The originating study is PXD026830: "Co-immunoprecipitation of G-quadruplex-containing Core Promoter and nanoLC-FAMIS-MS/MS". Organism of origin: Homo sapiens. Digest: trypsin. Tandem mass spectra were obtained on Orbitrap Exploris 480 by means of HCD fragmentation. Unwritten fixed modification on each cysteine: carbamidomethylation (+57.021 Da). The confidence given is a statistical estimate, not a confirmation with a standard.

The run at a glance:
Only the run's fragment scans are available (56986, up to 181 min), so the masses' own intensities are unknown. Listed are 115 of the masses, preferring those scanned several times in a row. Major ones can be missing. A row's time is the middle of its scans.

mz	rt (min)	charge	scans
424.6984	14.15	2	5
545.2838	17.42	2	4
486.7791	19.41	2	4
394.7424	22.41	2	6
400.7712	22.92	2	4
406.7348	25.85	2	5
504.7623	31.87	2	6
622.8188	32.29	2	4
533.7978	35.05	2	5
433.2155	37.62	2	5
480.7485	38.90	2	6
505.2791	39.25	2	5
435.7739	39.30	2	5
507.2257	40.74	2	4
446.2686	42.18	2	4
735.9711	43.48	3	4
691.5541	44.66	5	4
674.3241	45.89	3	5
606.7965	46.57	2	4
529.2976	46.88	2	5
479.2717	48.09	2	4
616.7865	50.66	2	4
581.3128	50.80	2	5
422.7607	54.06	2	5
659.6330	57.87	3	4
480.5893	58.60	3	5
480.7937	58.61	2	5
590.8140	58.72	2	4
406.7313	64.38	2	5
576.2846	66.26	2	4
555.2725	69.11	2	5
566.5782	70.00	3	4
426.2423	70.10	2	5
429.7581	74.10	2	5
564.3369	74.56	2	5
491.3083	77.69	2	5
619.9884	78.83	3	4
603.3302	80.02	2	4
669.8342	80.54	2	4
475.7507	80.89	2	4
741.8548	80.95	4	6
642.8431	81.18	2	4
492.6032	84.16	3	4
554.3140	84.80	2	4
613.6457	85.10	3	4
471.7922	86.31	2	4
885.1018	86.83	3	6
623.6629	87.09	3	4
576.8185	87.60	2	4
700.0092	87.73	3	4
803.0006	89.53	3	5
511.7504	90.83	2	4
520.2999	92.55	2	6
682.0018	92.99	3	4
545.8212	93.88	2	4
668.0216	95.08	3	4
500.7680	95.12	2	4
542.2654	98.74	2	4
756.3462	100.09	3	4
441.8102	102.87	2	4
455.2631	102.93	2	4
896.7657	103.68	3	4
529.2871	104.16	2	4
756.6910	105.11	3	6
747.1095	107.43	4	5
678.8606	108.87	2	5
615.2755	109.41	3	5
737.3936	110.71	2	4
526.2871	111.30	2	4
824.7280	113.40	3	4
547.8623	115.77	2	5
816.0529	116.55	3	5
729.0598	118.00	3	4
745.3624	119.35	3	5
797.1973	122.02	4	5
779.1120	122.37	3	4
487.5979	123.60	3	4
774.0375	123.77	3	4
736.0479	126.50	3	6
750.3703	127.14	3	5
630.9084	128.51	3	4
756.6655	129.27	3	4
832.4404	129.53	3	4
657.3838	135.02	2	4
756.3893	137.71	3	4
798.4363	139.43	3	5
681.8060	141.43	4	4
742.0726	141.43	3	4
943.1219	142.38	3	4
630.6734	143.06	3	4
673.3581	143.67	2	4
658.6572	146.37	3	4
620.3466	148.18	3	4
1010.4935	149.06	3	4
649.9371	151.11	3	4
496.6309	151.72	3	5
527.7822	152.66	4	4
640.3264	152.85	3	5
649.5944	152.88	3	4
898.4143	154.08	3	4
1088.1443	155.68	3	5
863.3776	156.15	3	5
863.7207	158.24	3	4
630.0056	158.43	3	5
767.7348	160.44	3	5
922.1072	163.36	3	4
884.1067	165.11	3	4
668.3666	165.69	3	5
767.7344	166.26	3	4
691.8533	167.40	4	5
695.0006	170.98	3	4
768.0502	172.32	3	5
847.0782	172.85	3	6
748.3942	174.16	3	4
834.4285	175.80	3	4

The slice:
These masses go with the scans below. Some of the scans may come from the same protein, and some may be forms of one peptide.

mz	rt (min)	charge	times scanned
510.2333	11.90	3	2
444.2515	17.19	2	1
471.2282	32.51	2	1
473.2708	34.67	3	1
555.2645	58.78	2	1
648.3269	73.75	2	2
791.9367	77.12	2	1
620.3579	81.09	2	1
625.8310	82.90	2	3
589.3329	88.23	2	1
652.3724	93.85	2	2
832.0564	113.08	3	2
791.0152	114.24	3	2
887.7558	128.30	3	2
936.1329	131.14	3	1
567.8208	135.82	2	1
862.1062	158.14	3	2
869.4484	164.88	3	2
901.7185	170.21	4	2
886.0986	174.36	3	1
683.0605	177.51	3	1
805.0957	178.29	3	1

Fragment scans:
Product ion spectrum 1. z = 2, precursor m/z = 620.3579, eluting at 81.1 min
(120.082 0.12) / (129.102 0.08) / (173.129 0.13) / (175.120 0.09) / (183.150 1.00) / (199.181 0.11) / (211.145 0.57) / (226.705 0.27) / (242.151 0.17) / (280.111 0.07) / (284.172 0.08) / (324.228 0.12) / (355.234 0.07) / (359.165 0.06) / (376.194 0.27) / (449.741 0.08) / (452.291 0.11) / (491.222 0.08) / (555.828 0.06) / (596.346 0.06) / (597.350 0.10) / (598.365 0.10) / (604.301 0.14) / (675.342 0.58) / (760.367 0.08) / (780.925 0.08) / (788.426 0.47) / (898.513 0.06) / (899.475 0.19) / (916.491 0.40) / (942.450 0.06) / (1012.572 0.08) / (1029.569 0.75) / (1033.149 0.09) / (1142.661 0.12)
Putative peptide: PILQIAIDNSR
Posterior probability: 99%
From: Nuclear pore complex protein Nup155 (NUP155, O75694)
Identified fragments: 175.120 is y1 | 376.194 is y3 | 491.222 is y4 | 604.301 is y5 | 675.342 is y6 | 788.426 is y7 | 916.491 is y8 | 1029.569 is y9 | 1142.661 is y10 | 211.145 is b2 | 324.228 is b3 | 452.291 is b4 | 359.165 is y3-NH3 | 449.741 is y8-H2O 2+ | 183.150 is a2 | 242.151 is internal LQ | 355.234 is internal ILQ

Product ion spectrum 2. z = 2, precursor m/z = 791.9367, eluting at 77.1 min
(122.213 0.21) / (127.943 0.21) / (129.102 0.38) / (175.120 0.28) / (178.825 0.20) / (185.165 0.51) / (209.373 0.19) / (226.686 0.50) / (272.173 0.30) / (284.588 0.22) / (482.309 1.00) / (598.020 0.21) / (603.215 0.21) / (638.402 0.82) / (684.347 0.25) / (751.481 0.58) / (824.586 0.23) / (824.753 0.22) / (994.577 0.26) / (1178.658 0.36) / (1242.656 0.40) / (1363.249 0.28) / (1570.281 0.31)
Putative peptide: VIQTM(+15.99)NEIGVPLPR
Posterior probability: 99%
From: Nuclear pore complex protein Nup155 (NUP155, O75694)
Identified fragments: 175.120 is y1 | 272.173 is y2 | 482.309 is y4 | 638.402 is y6 | 751.481 is y7 | 994.577 is y9 | 1242.656 is y11 | 1178.658 is y11-CH4SO | 185.165 is a2

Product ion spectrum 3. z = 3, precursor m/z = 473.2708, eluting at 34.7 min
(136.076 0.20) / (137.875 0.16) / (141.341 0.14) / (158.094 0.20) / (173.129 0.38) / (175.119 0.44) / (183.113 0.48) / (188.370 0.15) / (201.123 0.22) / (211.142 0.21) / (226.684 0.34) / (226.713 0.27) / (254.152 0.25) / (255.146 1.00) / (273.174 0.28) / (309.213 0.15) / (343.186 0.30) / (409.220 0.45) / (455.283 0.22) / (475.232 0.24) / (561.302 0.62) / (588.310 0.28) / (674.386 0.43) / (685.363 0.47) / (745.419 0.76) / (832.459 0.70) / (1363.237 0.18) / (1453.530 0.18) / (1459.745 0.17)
Putative peptide: unknown

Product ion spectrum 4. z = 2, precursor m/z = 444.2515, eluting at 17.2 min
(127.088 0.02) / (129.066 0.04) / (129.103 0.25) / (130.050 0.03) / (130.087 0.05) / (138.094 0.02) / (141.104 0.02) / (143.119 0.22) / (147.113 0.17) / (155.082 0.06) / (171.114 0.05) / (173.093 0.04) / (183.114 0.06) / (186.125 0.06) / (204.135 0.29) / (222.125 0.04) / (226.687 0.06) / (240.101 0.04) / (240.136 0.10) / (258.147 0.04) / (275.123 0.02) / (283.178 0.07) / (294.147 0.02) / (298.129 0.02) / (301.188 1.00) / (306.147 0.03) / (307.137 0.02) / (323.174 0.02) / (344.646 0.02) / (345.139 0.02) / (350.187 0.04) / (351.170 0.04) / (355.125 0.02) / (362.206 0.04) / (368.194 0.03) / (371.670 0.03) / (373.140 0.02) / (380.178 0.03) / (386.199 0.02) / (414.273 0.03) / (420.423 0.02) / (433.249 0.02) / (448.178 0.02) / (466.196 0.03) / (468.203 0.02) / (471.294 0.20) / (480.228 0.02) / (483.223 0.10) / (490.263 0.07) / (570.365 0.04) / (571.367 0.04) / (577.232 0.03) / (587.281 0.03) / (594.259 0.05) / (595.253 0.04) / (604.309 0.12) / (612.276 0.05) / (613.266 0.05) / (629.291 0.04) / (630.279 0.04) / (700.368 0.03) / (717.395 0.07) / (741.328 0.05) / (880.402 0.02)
Putative peptide: GLLNGASQK
Posterior probability: 90%
From: Splicing factor 3B subunit 3 (SF3B3, Q15393)
Identified fragments: 147.113 is y1 | 362.206 is y3 | 490.263 is y5 | 604.309 is y6 | 717.395 is y7 | 171.114 is b2 | 129.103 is y1-H2O | 130.087 is y1-NH3 | 258.147 is y2-NH3 | 587.281 is y6-NH3 | 294.147 is y6-NH3 2+ | 700.368 is y7-NH3 | 143.119 is a2
Looks chimeric with: EKQDEQVGLPGK (3+, m/z 443.23): 204.135 is y2 | 301.188 is y3 | 414.273 is y4 | 471.294 is y5 | 570.365 is y6 | 630.279 is b5

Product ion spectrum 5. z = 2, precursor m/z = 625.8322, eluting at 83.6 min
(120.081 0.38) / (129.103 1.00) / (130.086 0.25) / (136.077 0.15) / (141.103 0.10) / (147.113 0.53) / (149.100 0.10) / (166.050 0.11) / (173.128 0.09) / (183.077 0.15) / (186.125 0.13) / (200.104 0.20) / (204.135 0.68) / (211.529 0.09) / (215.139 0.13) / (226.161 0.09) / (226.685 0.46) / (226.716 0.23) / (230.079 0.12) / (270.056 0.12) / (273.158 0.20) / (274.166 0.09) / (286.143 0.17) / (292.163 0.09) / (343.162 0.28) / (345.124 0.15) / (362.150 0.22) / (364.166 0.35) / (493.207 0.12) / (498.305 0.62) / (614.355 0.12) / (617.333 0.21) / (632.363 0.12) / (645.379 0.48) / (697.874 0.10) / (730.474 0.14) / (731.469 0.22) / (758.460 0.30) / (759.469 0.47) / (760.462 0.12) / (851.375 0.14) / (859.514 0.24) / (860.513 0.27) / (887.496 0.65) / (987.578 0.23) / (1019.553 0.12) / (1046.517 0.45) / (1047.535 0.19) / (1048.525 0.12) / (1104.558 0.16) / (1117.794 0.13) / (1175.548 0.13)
Putative peptide: RLIDFLECGK
Posterior probability: 99%
From: Probable ATP-dependent RNA helicase DDX5 (DDX5, P17844)
Identified fragments: 147.113 is y1 | 204.135 is y2 | 364.166 is y3 | 493.207 is y4 | 498.305 is b4 | 645.379 is b5 | 758.460 is b6 | 887.496 is b7 | 1047.535 is b8 | 1104.558 is b9 | 129.103 is y1-H2O | 130.086 is y1-NH3 | 186.125 is y2-H2O | 851.375 is y7-NH3 | 120.081 is F immonium

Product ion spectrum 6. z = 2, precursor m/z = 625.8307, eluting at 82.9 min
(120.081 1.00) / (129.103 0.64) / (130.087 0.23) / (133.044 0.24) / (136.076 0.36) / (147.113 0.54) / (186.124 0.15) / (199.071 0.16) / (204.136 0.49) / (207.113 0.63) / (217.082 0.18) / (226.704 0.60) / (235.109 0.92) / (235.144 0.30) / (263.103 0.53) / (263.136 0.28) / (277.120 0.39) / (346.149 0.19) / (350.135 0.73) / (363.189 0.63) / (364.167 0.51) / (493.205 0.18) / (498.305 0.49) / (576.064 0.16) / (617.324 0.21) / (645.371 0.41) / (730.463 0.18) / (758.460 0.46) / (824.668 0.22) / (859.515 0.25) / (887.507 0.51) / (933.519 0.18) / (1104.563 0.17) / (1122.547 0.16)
Same precursor as scan 5. Shared peaks include scan 5's b5, b6, b7, b9, y1, y2, y3 and y4.
Putative peptide: RLIDFLECGK
Posterior probability: 99%
From: Probable ATP-dependent RNA helicase DDX5 (DDX5, P17844)
Identified fragments: 147.113 is y1 | 204.136 is y2 | 364.167 is y3 | 493.205 is y4 | 498.305 is b4 | 645.371 is b5 | 758.460 is b6 | 887.507 is b7 | 1104.563 is b9 | 129.103 is y1-H2O | 130.087 is y1-NH3 | 186.124 is y2-H2O | 730.463 is a6 | 617.324 is prec-NH3 2+ | 120.081 is F immonium | 133.044 is C(cam) immonium

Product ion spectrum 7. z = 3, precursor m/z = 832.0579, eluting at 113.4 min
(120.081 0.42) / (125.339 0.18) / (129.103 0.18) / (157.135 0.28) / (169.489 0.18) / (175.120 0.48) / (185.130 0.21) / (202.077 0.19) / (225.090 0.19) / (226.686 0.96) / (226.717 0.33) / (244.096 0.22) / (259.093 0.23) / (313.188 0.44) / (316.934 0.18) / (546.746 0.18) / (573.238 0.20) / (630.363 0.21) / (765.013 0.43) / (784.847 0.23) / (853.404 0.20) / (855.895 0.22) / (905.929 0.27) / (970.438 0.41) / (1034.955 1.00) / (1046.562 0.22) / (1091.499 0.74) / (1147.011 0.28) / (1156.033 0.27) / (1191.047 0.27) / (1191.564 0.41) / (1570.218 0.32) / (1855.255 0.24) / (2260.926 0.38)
Putative peptide: IAQLEEELEEEQGNTELINDR plus a sodium ion in place of a proton (+21.982 Da), site not determined
Posterior probability: 40%
Lower-ranked matches: none of these, 60%
From: Myosin-9 (MYH9, P35579), if the peptide is right
Identified fragments: 175.120 is y1 | 630.363 is y5 | 784.847 is y13 2+ | 970.438 is y16 2+ | 1034.955 is y17 2+ | 1091.499 is y18 2+ | 1191.047 is y20 2+ | 185.130 is b2 | 313.188 is b3 | 1147.011 is y19-NH3 2+ | 157.135 is a2 | 259.093 is internal EE

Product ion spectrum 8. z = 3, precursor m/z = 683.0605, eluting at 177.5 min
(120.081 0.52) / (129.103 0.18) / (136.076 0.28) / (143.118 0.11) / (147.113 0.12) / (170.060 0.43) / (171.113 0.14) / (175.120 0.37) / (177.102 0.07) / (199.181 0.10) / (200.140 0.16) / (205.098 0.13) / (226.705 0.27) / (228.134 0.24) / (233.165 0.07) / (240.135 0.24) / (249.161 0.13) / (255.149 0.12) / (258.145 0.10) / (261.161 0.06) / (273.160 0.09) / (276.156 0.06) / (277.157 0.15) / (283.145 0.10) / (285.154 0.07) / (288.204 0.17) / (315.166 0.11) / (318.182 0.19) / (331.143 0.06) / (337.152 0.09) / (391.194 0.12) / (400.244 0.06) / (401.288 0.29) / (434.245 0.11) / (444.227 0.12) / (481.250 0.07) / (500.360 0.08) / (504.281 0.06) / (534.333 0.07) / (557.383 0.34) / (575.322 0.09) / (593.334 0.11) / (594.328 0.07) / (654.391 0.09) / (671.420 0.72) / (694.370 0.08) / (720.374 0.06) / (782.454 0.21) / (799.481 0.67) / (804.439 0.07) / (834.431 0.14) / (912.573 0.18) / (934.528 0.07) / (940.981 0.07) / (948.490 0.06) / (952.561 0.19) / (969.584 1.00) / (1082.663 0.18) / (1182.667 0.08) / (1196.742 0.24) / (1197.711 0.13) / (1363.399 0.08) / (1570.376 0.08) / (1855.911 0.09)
Putative peptide: GSIGFLYLNIGLQNGVLLR
Posterior probability: 99%
From: Splicing factor 3B subunit 3 (SF3B3, Q15393)
Identified fragments: 175.120 is y1 | 288.204 is y2 | 401.288 is y3 | 500.360 is y4 | 557.383 is y5 | 671.420 is y6 | 799.481 is y7 | 400.244 is y7 2+ | 912.573 is y8 | 969.584 is y9 | 1082.663 is y10 | 258.145 is b3 | 315.166 is b4 | 575.322 is b6 | 654.391 is y6-NH3 | 782.454 is y7-NH3 | 952.561 is y9-NH3 | 240.135 is b3-H2O | 444.227 is b5-H2O | 720.374 is b7-H2O | 948.490 is b9-NH3 | 143.118 is internal IG-CO | 171.113 is internal IG | 177.102 is internal GF-CO | 200.140 is internal LN-CO | 205.098 is internal GF | 228.134 is internal LN | 233.165 is internal FL-CO | 249.161 is internal LY-CO | 261.161 is internal FL | 277.157 is internal LY | 285.154 is internal NIG | 318.182 is internal IGF | 504.281 is internal LYLN | 120.081 is F immonium | 136.076 is Y immonium

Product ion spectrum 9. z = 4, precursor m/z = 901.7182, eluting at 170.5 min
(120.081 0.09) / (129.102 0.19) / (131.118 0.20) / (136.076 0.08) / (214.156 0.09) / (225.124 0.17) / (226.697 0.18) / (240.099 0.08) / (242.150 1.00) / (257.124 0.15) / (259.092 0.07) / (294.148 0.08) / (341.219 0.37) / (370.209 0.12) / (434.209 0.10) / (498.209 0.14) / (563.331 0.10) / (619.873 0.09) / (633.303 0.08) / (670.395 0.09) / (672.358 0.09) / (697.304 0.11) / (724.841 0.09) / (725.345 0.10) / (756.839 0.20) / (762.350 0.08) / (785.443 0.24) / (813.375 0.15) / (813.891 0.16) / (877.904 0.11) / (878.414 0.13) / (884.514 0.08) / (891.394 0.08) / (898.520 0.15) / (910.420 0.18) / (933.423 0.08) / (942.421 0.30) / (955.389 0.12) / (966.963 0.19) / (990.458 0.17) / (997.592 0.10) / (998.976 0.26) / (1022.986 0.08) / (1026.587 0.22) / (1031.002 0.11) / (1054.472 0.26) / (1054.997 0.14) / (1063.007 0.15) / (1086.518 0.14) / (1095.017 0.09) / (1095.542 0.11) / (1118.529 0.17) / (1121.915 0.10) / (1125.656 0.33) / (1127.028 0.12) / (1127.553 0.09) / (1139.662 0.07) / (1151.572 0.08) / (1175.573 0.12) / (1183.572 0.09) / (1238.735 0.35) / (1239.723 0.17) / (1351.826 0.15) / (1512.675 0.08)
Putative peptide: IQVLTDKIDVLLQQIEELGSEGKVEEAQGM(+15.99)M(+15.99)K
Posterior probability: 99%
From: Luc7-like protein 3 (LUC7L3, O95232)
Identified fragments: 294.148 is y2 | 498.209 is y4 | 697.304 is y6 | 955.389 is y8 | 1512.675 is y14 | 756.839 is y14 2+ | 813.375 is y15 2+ | 877.904 is y16 2+ | 942.421 is y17 2+ | 998.976 is y18 2+ | 1063.007 is y19 2+ | 1127.028 is y20 2+ | 1183.572 is y21 2+ | 242.150 is b2 | 341.219 is b3 | 1026.587 is b9 | 1125.656 is b10 | 563.331 is b10 2+ | 1238.735 is b11 | 619.873 is b11 2+ | 1351.826 is b12 | 129.102 is y1-H2O | 434.209 is y4-CH4SO | 633.303 is y6-CH4SO | 762.350 is y7-CH4SO | 891.394 is y8-CH4SO | 1175.573 is y11-CH4SO | 724.841 is y14-CH4SO 2+ | 910.420 is y17-CH4SO 2+ | 933.423 is y17-H2O 2+ | 966.963 is y18-CH4SO 2+ | 990.458 is y18-NH3 2+ | 1031.002 is y19-CH4SO 2+ | 1151.572 is y21-CH4SO 2+ | 225.124 is b2-NH3 | 214.156 is a2 | 257.124 is internal QQ | 259.092 is internal EE | 370.209 is internal LQQ | 725.345 is y14-CH4SO 2+ 13C

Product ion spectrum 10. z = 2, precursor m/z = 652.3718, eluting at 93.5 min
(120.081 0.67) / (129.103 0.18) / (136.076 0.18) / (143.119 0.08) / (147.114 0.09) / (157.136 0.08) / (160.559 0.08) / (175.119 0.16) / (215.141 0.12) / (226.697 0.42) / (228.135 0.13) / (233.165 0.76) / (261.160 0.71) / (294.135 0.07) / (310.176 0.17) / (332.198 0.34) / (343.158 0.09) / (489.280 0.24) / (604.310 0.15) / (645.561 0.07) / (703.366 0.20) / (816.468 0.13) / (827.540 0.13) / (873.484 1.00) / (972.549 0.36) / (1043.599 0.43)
Putative peptide: FLAVGLVDNTVR
Posterior probability: 99%
From: Splicing factor 3B subunit 3 (SF3B3, Q15393)
Identified fragments: 175.119 is y1 | 489.280 is y4 | 604.310 is y5 | 703.366 is y6 | 816.468 is y7 | 873.484 is y8 | 972.549 is y9 | 1043.599 is y10 | 261.160 is b2 | 332.198 is b3 | 233.165 is a2 | 228.135 is internal AVG | 120.081 is F immonium

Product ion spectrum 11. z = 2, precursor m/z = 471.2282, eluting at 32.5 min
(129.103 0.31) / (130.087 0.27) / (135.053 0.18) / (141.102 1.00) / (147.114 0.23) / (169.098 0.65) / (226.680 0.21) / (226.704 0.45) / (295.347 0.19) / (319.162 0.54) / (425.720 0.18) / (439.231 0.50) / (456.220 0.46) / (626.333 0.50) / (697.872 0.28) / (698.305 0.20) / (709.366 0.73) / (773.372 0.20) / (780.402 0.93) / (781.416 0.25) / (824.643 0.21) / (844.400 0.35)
Putative peptide: PAM(+15.99)GIHGDK
Posterior probability: 99%
From: Probable ATP-dependent RNA helicase DDX5 (DDX5, P17844)
Identified fragments: 147.114 is y1 | 319.162 is y3 | 456.220 is y4 | 626.333 is y6 | 773.372 is y7 | 844.400 is y8 | 169.098 is b2 | 129.103 is y1-H2O | 130.087 is y1-NH3 | 709.366 is y7-CH4SO | 780.402 is y8-CH4SO | 141.102 is a2 | 439.231 is prec-CH4SO 2+

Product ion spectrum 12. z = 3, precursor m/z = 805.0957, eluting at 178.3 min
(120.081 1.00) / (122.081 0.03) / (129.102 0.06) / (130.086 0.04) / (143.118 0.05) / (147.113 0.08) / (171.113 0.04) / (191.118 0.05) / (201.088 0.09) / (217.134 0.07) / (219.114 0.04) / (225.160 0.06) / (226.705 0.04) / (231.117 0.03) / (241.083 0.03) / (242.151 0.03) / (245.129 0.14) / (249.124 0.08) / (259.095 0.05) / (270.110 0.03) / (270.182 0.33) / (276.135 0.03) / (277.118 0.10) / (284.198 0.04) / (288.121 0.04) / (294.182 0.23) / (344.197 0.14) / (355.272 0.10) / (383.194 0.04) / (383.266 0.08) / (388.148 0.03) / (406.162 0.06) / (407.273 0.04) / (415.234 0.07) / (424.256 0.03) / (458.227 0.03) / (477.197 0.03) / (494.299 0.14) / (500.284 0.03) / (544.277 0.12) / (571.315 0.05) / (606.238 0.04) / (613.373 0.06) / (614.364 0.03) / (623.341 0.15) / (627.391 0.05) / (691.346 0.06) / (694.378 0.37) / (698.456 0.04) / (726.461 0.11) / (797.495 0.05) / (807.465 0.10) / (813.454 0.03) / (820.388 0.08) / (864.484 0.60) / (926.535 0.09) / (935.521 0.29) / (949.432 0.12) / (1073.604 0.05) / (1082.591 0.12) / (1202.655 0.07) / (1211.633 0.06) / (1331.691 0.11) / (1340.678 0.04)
Putative peptide: VGILPFVAEFEEFAGLAESIFK
Posterior probability: 99%
From: Exocyst complex component 1 (EXOC1, Q9NV70)
Identified fragments: 147.113 is y1 | 294.182 is y2 | 494.299 is y4 | 623.341 is y5 | 694.378 is y6 | 807.465 is y7 | 864.484 is y8 | 935.521 is y9 | 1082.591 is y10 | 1211.633 is y11 | 1340.678 is y12 | 270.182 is b3 | 383.266 is b4 | 627.391 is b6 | 726.461 is b7 | 797.495 is b8 | 926.535 is b9 | 1073.604 is b10 | 1202.655 is b11 | 1331.691 is b12 | 130.086 is y1-NH3 | 129.102 is a2 | 355.272 is a4 | 143.118 is internal GI-CO | 171.113 is internal GI | 191.118 is internal FA-CO | 201.088 is internal AE | 217.134 is internal PF-CO | 219.114 is internal FA | 241.083 is internal EE-H2O | 242.151 is internal AGL | 245.129 is internal PF | 249.124 is internal EF-CO | 259.095 is internal EE | 270.110 is internal AES-H2O | 276.135 is internal FAG | 277.118 is internal EF | 284.198 is internal GIL | 288.121 is internal AES | 344.197 is internal PFV | 406.162 is internal EFE | 415.234 is internal PFVA | 477.197 is internal AEFE | 544.277 is internal PFVAE | 691.346 is internal PFVAEF | 120.081 is F immonium

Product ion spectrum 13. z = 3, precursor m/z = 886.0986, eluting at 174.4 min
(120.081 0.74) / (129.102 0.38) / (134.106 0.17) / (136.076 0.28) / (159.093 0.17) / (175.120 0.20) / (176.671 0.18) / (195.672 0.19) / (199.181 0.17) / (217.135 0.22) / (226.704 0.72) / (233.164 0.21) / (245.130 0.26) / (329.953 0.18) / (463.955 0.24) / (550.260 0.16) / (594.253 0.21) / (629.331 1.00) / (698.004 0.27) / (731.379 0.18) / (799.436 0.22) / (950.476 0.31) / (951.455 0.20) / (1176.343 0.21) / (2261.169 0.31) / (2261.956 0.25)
Putative peptide: not identified

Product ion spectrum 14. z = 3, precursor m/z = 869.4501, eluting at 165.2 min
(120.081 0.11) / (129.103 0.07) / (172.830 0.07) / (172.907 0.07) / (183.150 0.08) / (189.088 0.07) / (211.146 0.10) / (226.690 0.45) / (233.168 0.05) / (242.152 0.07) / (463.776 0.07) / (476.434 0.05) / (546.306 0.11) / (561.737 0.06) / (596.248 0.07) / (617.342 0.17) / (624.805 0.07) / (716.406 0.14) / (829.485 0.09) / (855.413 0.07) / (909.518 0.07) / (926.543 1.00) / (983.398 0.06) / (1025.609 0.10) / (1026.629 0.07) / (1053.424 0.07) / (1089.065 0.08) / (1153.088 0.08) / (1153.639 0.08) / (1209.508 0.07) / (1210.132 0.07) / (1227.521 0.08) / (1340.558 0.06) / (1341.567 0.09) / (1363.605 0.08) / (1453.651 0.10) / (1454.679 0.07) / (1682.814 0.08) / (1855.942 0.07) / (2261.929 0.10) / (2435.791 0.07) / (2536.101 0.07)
Putative peptide: TSIEDQDELSSLLQVPLVAGTVNR with a sodium ion in place of a proton (+21.982 Da); the site is not settled
Posterior probability: 90%
From: Eukaryotic translation initiation factor 6 (EIF6, P56537)
Identified fragments: 546.306 is y5 | 617.342 is y6 | 716.406 is y7 | 829.485 is y8 | 926.543 is y9 | 463.776 is y9 2+ | 1025.609 is y10 | 909.518 is y17 2+ | 1153.088 is y21 2+ | 189.088 is b2 | 1053.424 is b9 | 1227.521 is b11 | 1340.558 is b12 | 1453.651 is b13 | 1209.508 is b11-H2O | 183.150 is internal PL-CO | 211.146 is internal PL | 242.152 is internal LQ | 1341.567 is b12 13C

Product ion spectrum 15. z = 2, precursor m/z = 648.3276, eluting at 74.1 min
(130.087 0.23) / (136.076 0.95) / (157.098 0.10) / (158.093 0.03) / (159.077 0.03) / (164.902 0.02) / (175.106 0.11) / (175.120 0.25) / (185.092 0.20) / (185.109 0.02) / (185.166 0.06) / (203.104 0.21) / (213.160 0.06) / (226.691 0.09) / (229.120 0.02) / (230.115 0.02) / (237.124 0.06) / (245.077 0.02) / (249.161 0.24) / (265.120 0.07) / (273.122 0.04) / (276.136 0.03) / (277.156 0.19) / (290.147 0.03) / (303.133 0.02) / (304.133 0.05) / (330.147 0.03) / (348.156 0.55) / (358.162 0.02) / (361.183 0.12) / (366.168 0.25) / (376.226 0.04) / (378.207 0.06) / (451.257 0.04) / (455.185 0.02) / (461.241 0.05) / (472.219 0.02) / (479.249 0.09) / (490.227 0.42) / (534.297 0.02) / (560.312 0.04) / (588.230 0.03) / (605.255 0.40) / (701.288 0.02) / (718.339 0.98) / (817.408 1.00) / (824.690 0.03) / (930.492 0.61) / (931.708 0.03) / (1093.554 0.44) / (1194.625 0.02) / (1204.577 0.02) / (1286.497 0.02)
Putative peptide: TTYLVLDEADR
Posterior probability: 99%
From: Probable ATP-dependent RNA helicase DDX5 (DDX5, P17844)
Identified fragments: 175.120 is y1 | 290.147 is y2 | 361.183 is y3 | 490.227 is y4 | 605.255 is y5 | 303.133 is y5 2+ | 718.339 is y6 | 817.408 is y7 | 930.492 is y8 | 1093.554 is y9 | 203.104 is b2 | 366.168 is b3 | 479.249 is b4 | 158.093 is y1-NH3 | 273.122 is y2-NH3 | 472.219 is y4-H2O | 588.230 is y5-NH3 | 185.092 is b2-H2O | 348.156 is b3-H2O | 461.241 is b4-H2O | 560.312 is b5-H2O | 175.106 is a2 | 451.257 is a4 | 185.166 is internal LV-CO | 213.160 is internal LV | 229.120 is internal LD | 237.124 is internal TY-CO | 245.077 is internal DE | 249.161 is internal YL-CO | 265.120 is internal TY | 277.156 is internal YL | 358.162 is internal LDE | 376.226 is internal YLV | 136.076 is Y immonium

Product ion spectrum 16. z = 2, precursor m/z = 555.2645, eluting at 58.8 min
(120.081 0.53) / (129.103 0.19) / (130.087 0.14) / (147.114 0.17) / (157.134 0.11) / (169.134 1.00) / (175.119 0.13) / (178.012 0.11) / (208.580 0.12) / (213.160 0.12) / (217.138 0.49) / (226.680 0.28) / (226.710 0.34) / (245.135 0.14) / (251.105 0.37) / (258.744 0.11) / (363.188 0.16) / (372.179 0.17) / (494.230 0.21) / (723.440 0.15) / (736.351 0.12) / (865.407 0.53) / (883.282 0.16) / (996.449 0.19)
Putative peptide: LMEEIMSEK
Posterior probability: 99%
From: Probable ATP-dependent RNA helicase DDX5 (DDX5, P17844)
Identified fragments: 147.114 is y1 | 363.188 is y3 | 494.230 is y4 | 736.351 is y6 | 865.407 is y7 | 996.449 is y8 | 245.135 is b2 | 129.103 is y1-H2O | 130.087 is y1-NH3 | 217.138 is a2 | 372.179 is internal EEI

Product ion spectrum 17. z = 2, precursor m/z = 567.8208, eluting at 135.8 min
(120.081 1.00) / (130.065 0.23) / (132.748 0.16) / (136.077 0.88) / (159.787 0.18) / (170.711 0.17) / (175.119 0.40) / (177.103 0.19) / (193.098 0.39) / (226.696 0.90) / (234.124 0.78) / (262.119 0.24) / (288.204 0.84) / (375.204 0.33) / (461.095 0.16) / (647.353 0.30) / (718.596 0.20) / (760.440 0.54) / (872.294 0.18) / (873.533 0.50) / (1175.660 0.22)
Putative peptide: NFLLIMDIR
Posterior probability: 99%
From: Polyribonucleotide 5'-hydroxyl-kinase Clp1 (CLP1, Q92989)
Identified fragments: 175.119 is y1 | 288.204 is y2 | 647.353 is y5 | 760.440 is y6 | 873.533 is y7 | 262.119 is b2 | 375.204 is b3 | 234.124 is a2 | 120.081 is F immonium

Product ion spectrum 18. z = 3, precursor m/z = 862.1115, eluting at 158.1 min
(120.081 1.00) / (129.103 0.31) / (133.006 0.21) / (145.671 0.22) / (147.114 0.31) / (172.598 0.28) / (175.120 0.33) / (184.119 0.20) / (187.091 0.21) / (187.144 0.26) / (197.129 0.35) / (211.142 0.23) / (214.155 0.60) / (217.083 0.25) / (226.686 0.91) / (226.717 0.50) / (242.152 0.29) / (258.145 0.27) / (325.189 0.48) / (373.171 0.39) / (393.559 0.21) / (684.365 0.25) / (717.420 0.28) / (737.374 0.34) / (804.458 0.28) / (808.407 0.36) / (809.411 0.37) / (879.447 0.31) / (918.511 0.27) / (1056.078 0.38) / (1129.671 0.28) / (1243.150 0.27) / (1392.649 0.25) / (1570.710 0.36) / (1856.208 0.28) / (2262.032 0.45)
Putative peptide: no reliable match

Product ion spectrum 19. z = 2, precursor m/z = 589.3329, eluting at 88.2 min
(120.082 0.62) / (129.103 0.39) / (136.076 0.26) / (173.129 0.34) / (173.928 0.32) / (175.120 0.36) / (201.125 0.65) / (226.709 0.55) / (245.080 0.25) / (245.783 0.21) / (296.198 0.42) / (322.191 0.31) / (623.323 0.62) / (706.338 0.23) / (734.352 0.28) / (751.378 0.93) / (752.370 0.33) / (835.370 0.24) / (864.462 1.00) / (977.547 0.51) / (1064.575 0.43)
Putative peptide: ISILQTAEFR
Posterior probability: 99%
From: Importin subunit alpha-5 (KPNA1, P52294)
Identified fragments: 175.120 is y1 | 322.191 is y2 | 623.323 is y5 | 751.378 is y6 | 864.462 is y7 | 977.547 is y8 | 1064.575 is y9 | 201.125 is b2 | 734.352 is y6-NH3 | 296.198 is b3-H2O | 173.129 is a2 | 120.082 is F immonium

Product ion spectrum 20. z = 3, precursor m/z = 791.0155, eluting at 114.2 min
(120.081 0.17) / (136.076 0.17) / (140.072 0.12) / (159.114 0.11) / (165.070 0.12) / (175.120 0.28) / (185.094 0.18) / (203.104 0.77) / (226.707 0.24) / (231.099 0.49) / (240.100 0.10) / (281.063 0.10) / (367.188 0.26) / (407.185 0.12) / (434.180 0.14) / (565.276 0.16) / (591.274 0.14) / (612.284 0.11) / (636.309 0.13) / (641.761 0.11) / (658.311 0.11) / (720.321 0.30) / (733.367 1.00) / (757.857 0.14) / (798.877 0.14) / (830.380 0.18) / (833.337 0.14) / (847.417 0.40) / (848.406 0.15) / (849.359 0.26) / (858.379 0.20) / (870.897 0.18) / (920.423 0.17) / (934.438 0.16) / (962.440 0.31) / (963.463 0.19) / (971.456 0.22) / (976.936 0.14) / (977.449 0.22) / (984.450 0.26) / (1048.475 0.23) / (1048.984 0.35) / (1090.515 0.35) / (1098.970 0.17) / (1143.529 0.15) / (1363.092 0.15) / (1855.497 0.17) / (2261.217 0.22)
Putative peptide: M(+15.99)QQNIQELEEQLEEEESAR, carrying a sodium ion in place of a proton (+21.982 Da) at an undetermined site
Posterior probability: 90%
From: Myosin-9 (MYH9, P35579)
Identified fragments: 175.120 is y1 | 591.274 is y5 | 720.321 is y6 | 849.359 is y7 | 962.440 is y8 | 1090.515 is y9 | 870.897 is y14 2+ | 984.450 is y16 2+ | 1048.475 is y17 2+ | 1048.984 is y17 2+ 13C

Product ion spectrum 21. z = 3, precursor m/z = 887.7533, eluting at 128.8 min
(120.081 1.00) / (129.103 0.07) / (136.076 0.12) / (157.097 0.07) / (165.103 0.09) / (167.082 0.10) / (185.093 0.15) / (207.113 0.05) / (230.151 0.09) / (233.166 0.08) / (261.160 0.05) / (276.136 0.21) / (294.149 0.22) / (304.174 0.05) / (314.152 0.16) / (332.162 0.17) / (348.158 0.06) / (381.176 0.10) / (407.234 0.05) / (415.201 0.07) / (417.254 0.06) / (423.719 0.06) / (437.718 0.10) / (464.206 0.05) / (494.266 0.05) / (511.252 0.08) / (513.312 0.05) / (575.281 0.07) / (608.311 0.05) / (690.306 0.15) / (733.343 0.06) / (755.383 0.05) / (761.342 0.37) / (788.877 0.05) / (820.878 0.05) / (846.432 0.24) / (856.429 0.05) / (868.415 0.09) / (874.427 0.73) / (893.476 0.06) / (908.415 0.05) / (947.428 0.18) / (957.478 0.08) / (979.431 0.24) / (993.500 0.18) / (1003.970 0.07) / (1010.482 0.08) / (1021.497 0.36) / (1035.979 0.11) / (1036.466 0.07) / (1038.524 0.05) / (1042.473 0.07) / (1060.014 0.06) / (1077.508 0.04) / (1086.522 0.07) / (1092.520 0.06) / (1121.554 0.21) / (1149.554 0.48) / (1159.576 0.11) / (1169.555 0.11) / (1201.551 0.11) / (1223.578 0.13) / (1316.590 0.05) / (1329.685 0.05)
Putative peptide: no confident match

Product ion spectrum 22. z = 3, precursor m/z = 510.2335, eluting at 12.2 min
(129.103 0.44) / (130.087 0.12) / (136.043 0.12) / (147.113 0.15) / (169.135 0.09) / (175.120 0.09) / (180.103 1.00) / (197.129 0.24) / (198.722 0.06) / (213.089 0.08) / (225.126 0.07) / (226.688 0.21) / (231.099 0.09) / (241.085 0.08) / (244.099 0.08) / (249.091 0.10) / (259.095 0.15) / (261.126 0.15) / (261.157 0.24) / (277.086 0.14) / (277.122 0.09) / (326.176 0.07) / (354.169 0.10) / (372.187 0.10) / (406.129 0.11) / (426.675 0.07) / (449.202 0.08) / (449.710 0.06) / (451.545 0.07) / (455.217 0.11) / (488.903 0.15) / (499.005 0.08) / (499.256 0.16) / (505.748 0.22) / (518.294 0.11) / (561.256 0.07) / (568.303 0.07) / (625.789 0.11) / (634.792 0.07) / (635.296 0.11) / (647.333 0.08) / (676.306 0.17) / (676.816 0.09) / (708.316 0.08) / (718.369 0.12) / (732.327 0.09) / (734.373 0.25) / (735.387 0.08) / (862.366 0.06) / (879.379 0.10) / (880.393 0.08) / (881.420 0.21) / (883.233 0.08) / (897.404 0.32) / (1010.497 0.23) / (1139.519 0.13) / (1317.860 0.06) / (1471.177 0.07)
Putative peptide: LM(+15.99)EEIM(+31.99)SEKENK
Posterior probability: 90%
From: Probable ATP-dependent RNA helicase DDX5 (DDX5, P17844)
Identified fragments: 147.113 is y1 | 261.157 is y2 | 518.294 is y4 | 647.333 is y5 | 734.373 is y6 | 897.404 is y7 | 449.202 is y7 2+ | 1010.497 is y8 | 505.748 is y8 2+ | 1139.519 is y9 | 634.792 is y10 2+ | 708.316 is y11 2+ | 261.126 is b2 | 129.103 is y1-H2O | 130.087 is y1-NH3 | 372.187 is y3-H2O | 879.379 is y7-H2O | 880.393 is y7-NH3 | 625.789 is y10-H2O 2+ | 676.306 is y11-CH4SO 2+ | 197.129 is b2-CH4SO | 455.217 is b4-CH4SO | 568.303 is b5-CH4SO | 561.256 is b9-H2O 2+ | 488.903 is prec-CH4SO 3+ | 406.129 is internal M(+15.99)EE | 635.296 is y10 2+ 13C

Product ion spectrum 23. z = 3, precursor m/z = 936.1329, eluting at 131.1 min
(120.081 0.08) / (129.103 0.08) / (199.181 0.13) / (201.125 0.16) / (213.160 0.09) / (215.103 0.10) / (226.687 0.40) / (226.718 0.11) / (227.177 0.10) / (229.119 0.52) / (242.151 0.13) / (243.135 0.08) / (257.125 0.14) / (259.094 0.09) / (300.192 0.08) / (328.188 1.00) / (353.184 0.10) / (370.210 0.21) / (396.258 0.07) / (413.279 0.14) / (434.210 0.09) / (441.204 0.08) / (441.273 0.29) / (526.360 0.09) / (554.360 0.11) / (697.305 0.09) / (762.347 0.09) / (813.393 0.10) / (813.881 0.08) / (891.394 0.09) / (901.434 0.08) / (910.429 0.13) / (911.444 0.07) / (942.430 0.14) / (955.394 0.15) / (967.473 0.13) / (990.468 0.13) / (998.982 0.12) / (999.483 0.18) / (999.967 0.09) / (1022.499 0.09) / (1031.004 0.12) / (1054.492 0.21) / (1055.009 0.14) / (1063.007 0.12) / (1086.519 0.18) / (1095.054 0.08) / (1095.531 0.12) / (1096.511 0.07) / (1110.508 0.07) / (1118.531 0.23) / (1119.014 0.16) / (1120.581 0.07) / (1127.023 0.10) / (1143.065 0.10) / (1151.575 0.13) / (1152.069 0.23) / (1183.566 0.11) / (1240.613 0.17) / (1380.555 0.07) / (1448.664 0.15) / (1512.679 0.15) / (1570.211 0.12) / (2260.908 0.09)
Relative to scan 9, the neutral mass is about 797.47 Da lighter. Shared peaks include that scan's y8, y14, y15 2+, y17 2+, y18 2+, y19 2+, y20 2+ and y21 2+. Shifted by that mass: scan 9's b9 to 229.119 (b2 here), b10 to 328.188 (b3 here), b11 to 441.273 (b4 here), b12 to 554.360 (b5 here).
Putative peptide: IDVLLQQIEELGSEGKVEEAQGM(+15.99)M(+15.99)K
Posterior probability: 90%
From: Luc7-like protein 3 (LUC7L3, O95232)
Identified fragments: 697.305 is y6 | 955.394 is y8 | 1512.679 is y14 | 813.393 is y15 2+ | 942.430 is y17 2+ | 998.982 is y18 2+ | 1063.007 is y19 2+ | 1127.023 is y20 2+ | 1183.566 is y21 2+ | 229.119 is b2 | 328.188 is b3 | 441.273 is b4 | 554.360 is b5 | 129.103 is y1-H2O | 434.210 is y4-CH4SO | 762.347 is y7-CH4SO | 891.394 is y8-CH4SO | 910.429 is y17-CH4SO 2+ | 990.468 is y18-NH3 2+ | 1031.004 is y19-CH4SO 2+ | 1054.492 is y19-NH3 2+ | 1118.531 is y20-NH3 2+ | 1151.575 is y21-CH4SO 2+ | 201.125 is a2 | 300.192 is a3 | 413.279 is a4 | 526.360 is a5 | 199.181 is internal LL-CO | 213.160 is internal VL | 215.103 is internal DV | 227.177 is internal LL | 242.151 is internal LQ | 243.135 is internal IE | 257.125 is internal QQ | 259.094 is internal EE | 370.210 is internal LQQ | 999.483 is y18 2+ 13C | 1152.069 is y21-CH4SO 2+ 13C

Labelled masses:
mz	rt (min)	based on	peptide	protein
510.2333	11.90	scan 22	LM(+15.99)EEIM(+31.99)SEKENK	DDX5
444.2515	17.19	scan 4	GLLNGASQK	SF3B3
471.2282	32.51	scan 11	PAM(+15.99)GIHGDK	DDX5
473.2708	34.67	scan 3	no label	-
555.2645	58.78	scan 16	LMEEIMSEK	DDX5
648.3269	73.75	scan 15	TTYLVLDEADR	DDX5
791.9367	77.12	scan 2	VIQTM(+15.99)NEIGVPLPR	NUP155
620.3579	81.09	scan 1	PILQIAIDNSR	NUP155
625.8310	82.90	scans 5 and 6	RLIDFLECGK	DDX5
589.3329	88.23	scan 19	ISILQTAEFR	KPNA1
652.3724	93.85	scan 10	FLAVGLVDNTVR	SF3B3
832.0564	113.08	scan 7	IAQLEEELEEEQGNTELINDR with a sodium ion in place of a proton (+21.982 Da); the site is not settled (only a guess)	MYH9, if the peptide is right
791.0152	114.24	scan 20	M(+15.99)QQNIQELEEQLEEEESAR with a sodium ion in place of a proton (+21.982 Da); the site is not settled	MYH9
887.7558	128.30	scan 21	no label	-
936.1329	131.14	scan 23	IDVLLQQIEELGSEGKVEEAQGM(+15.99)M(+15.99)K	LUC7L3
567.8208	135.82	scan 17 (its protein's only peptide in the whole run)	NFLLIMDIR	CLP1 (rests on one peptide)
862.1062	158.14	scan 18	no label	-
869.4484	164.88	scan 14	TSIEDQDELSSLLQVPLVAGTVNR plus a sodium ion in place of a proton (+21.982 Da), site not determined	EIF6
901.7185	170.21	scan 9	IQVLTDKIDVLLQQIEELGSEGKVEEAQGM(+15.99)M(+15.99)K	LUC7L3
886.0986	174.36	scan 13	no label	-
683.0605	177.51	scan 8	GSIGFLYLNIGLQNGVLLR	SF3B3
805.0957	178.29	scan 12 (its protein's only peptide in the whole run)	VGILPFVAEFEEFAGLAESIFK	EXOC1 (rests on one peptide)

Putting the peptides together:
- Scans 1 and 2: 2 peptides of Nuclear pore complex protein Nup155 (NUP155, O75694). These scans cover residues 278-288 and 1285-1298 of its 1391 residues.
- Scans 4, 8 and 10: 3 peptides of Splicing factor 3B subunit 3 (SF3B3, Q15393). These scans cover residues 604-615, 658-676 and 1080-1088 of its 1217 residues.
- Scans 5, 6, 11, 15, 16 and 22: 5 peptides of Probable ATP-dependent RNA helicase DDX5 (DDX5, P17844). These scans cover residues 227-236, 242-252, 332-343 and 367-375 of its 614 residues.
- Scans 9 and 23: 2 peptides of Luc7-like protein 3 (LUC7L3, O95232). These scans cover residues 129-160 of its 432 residues.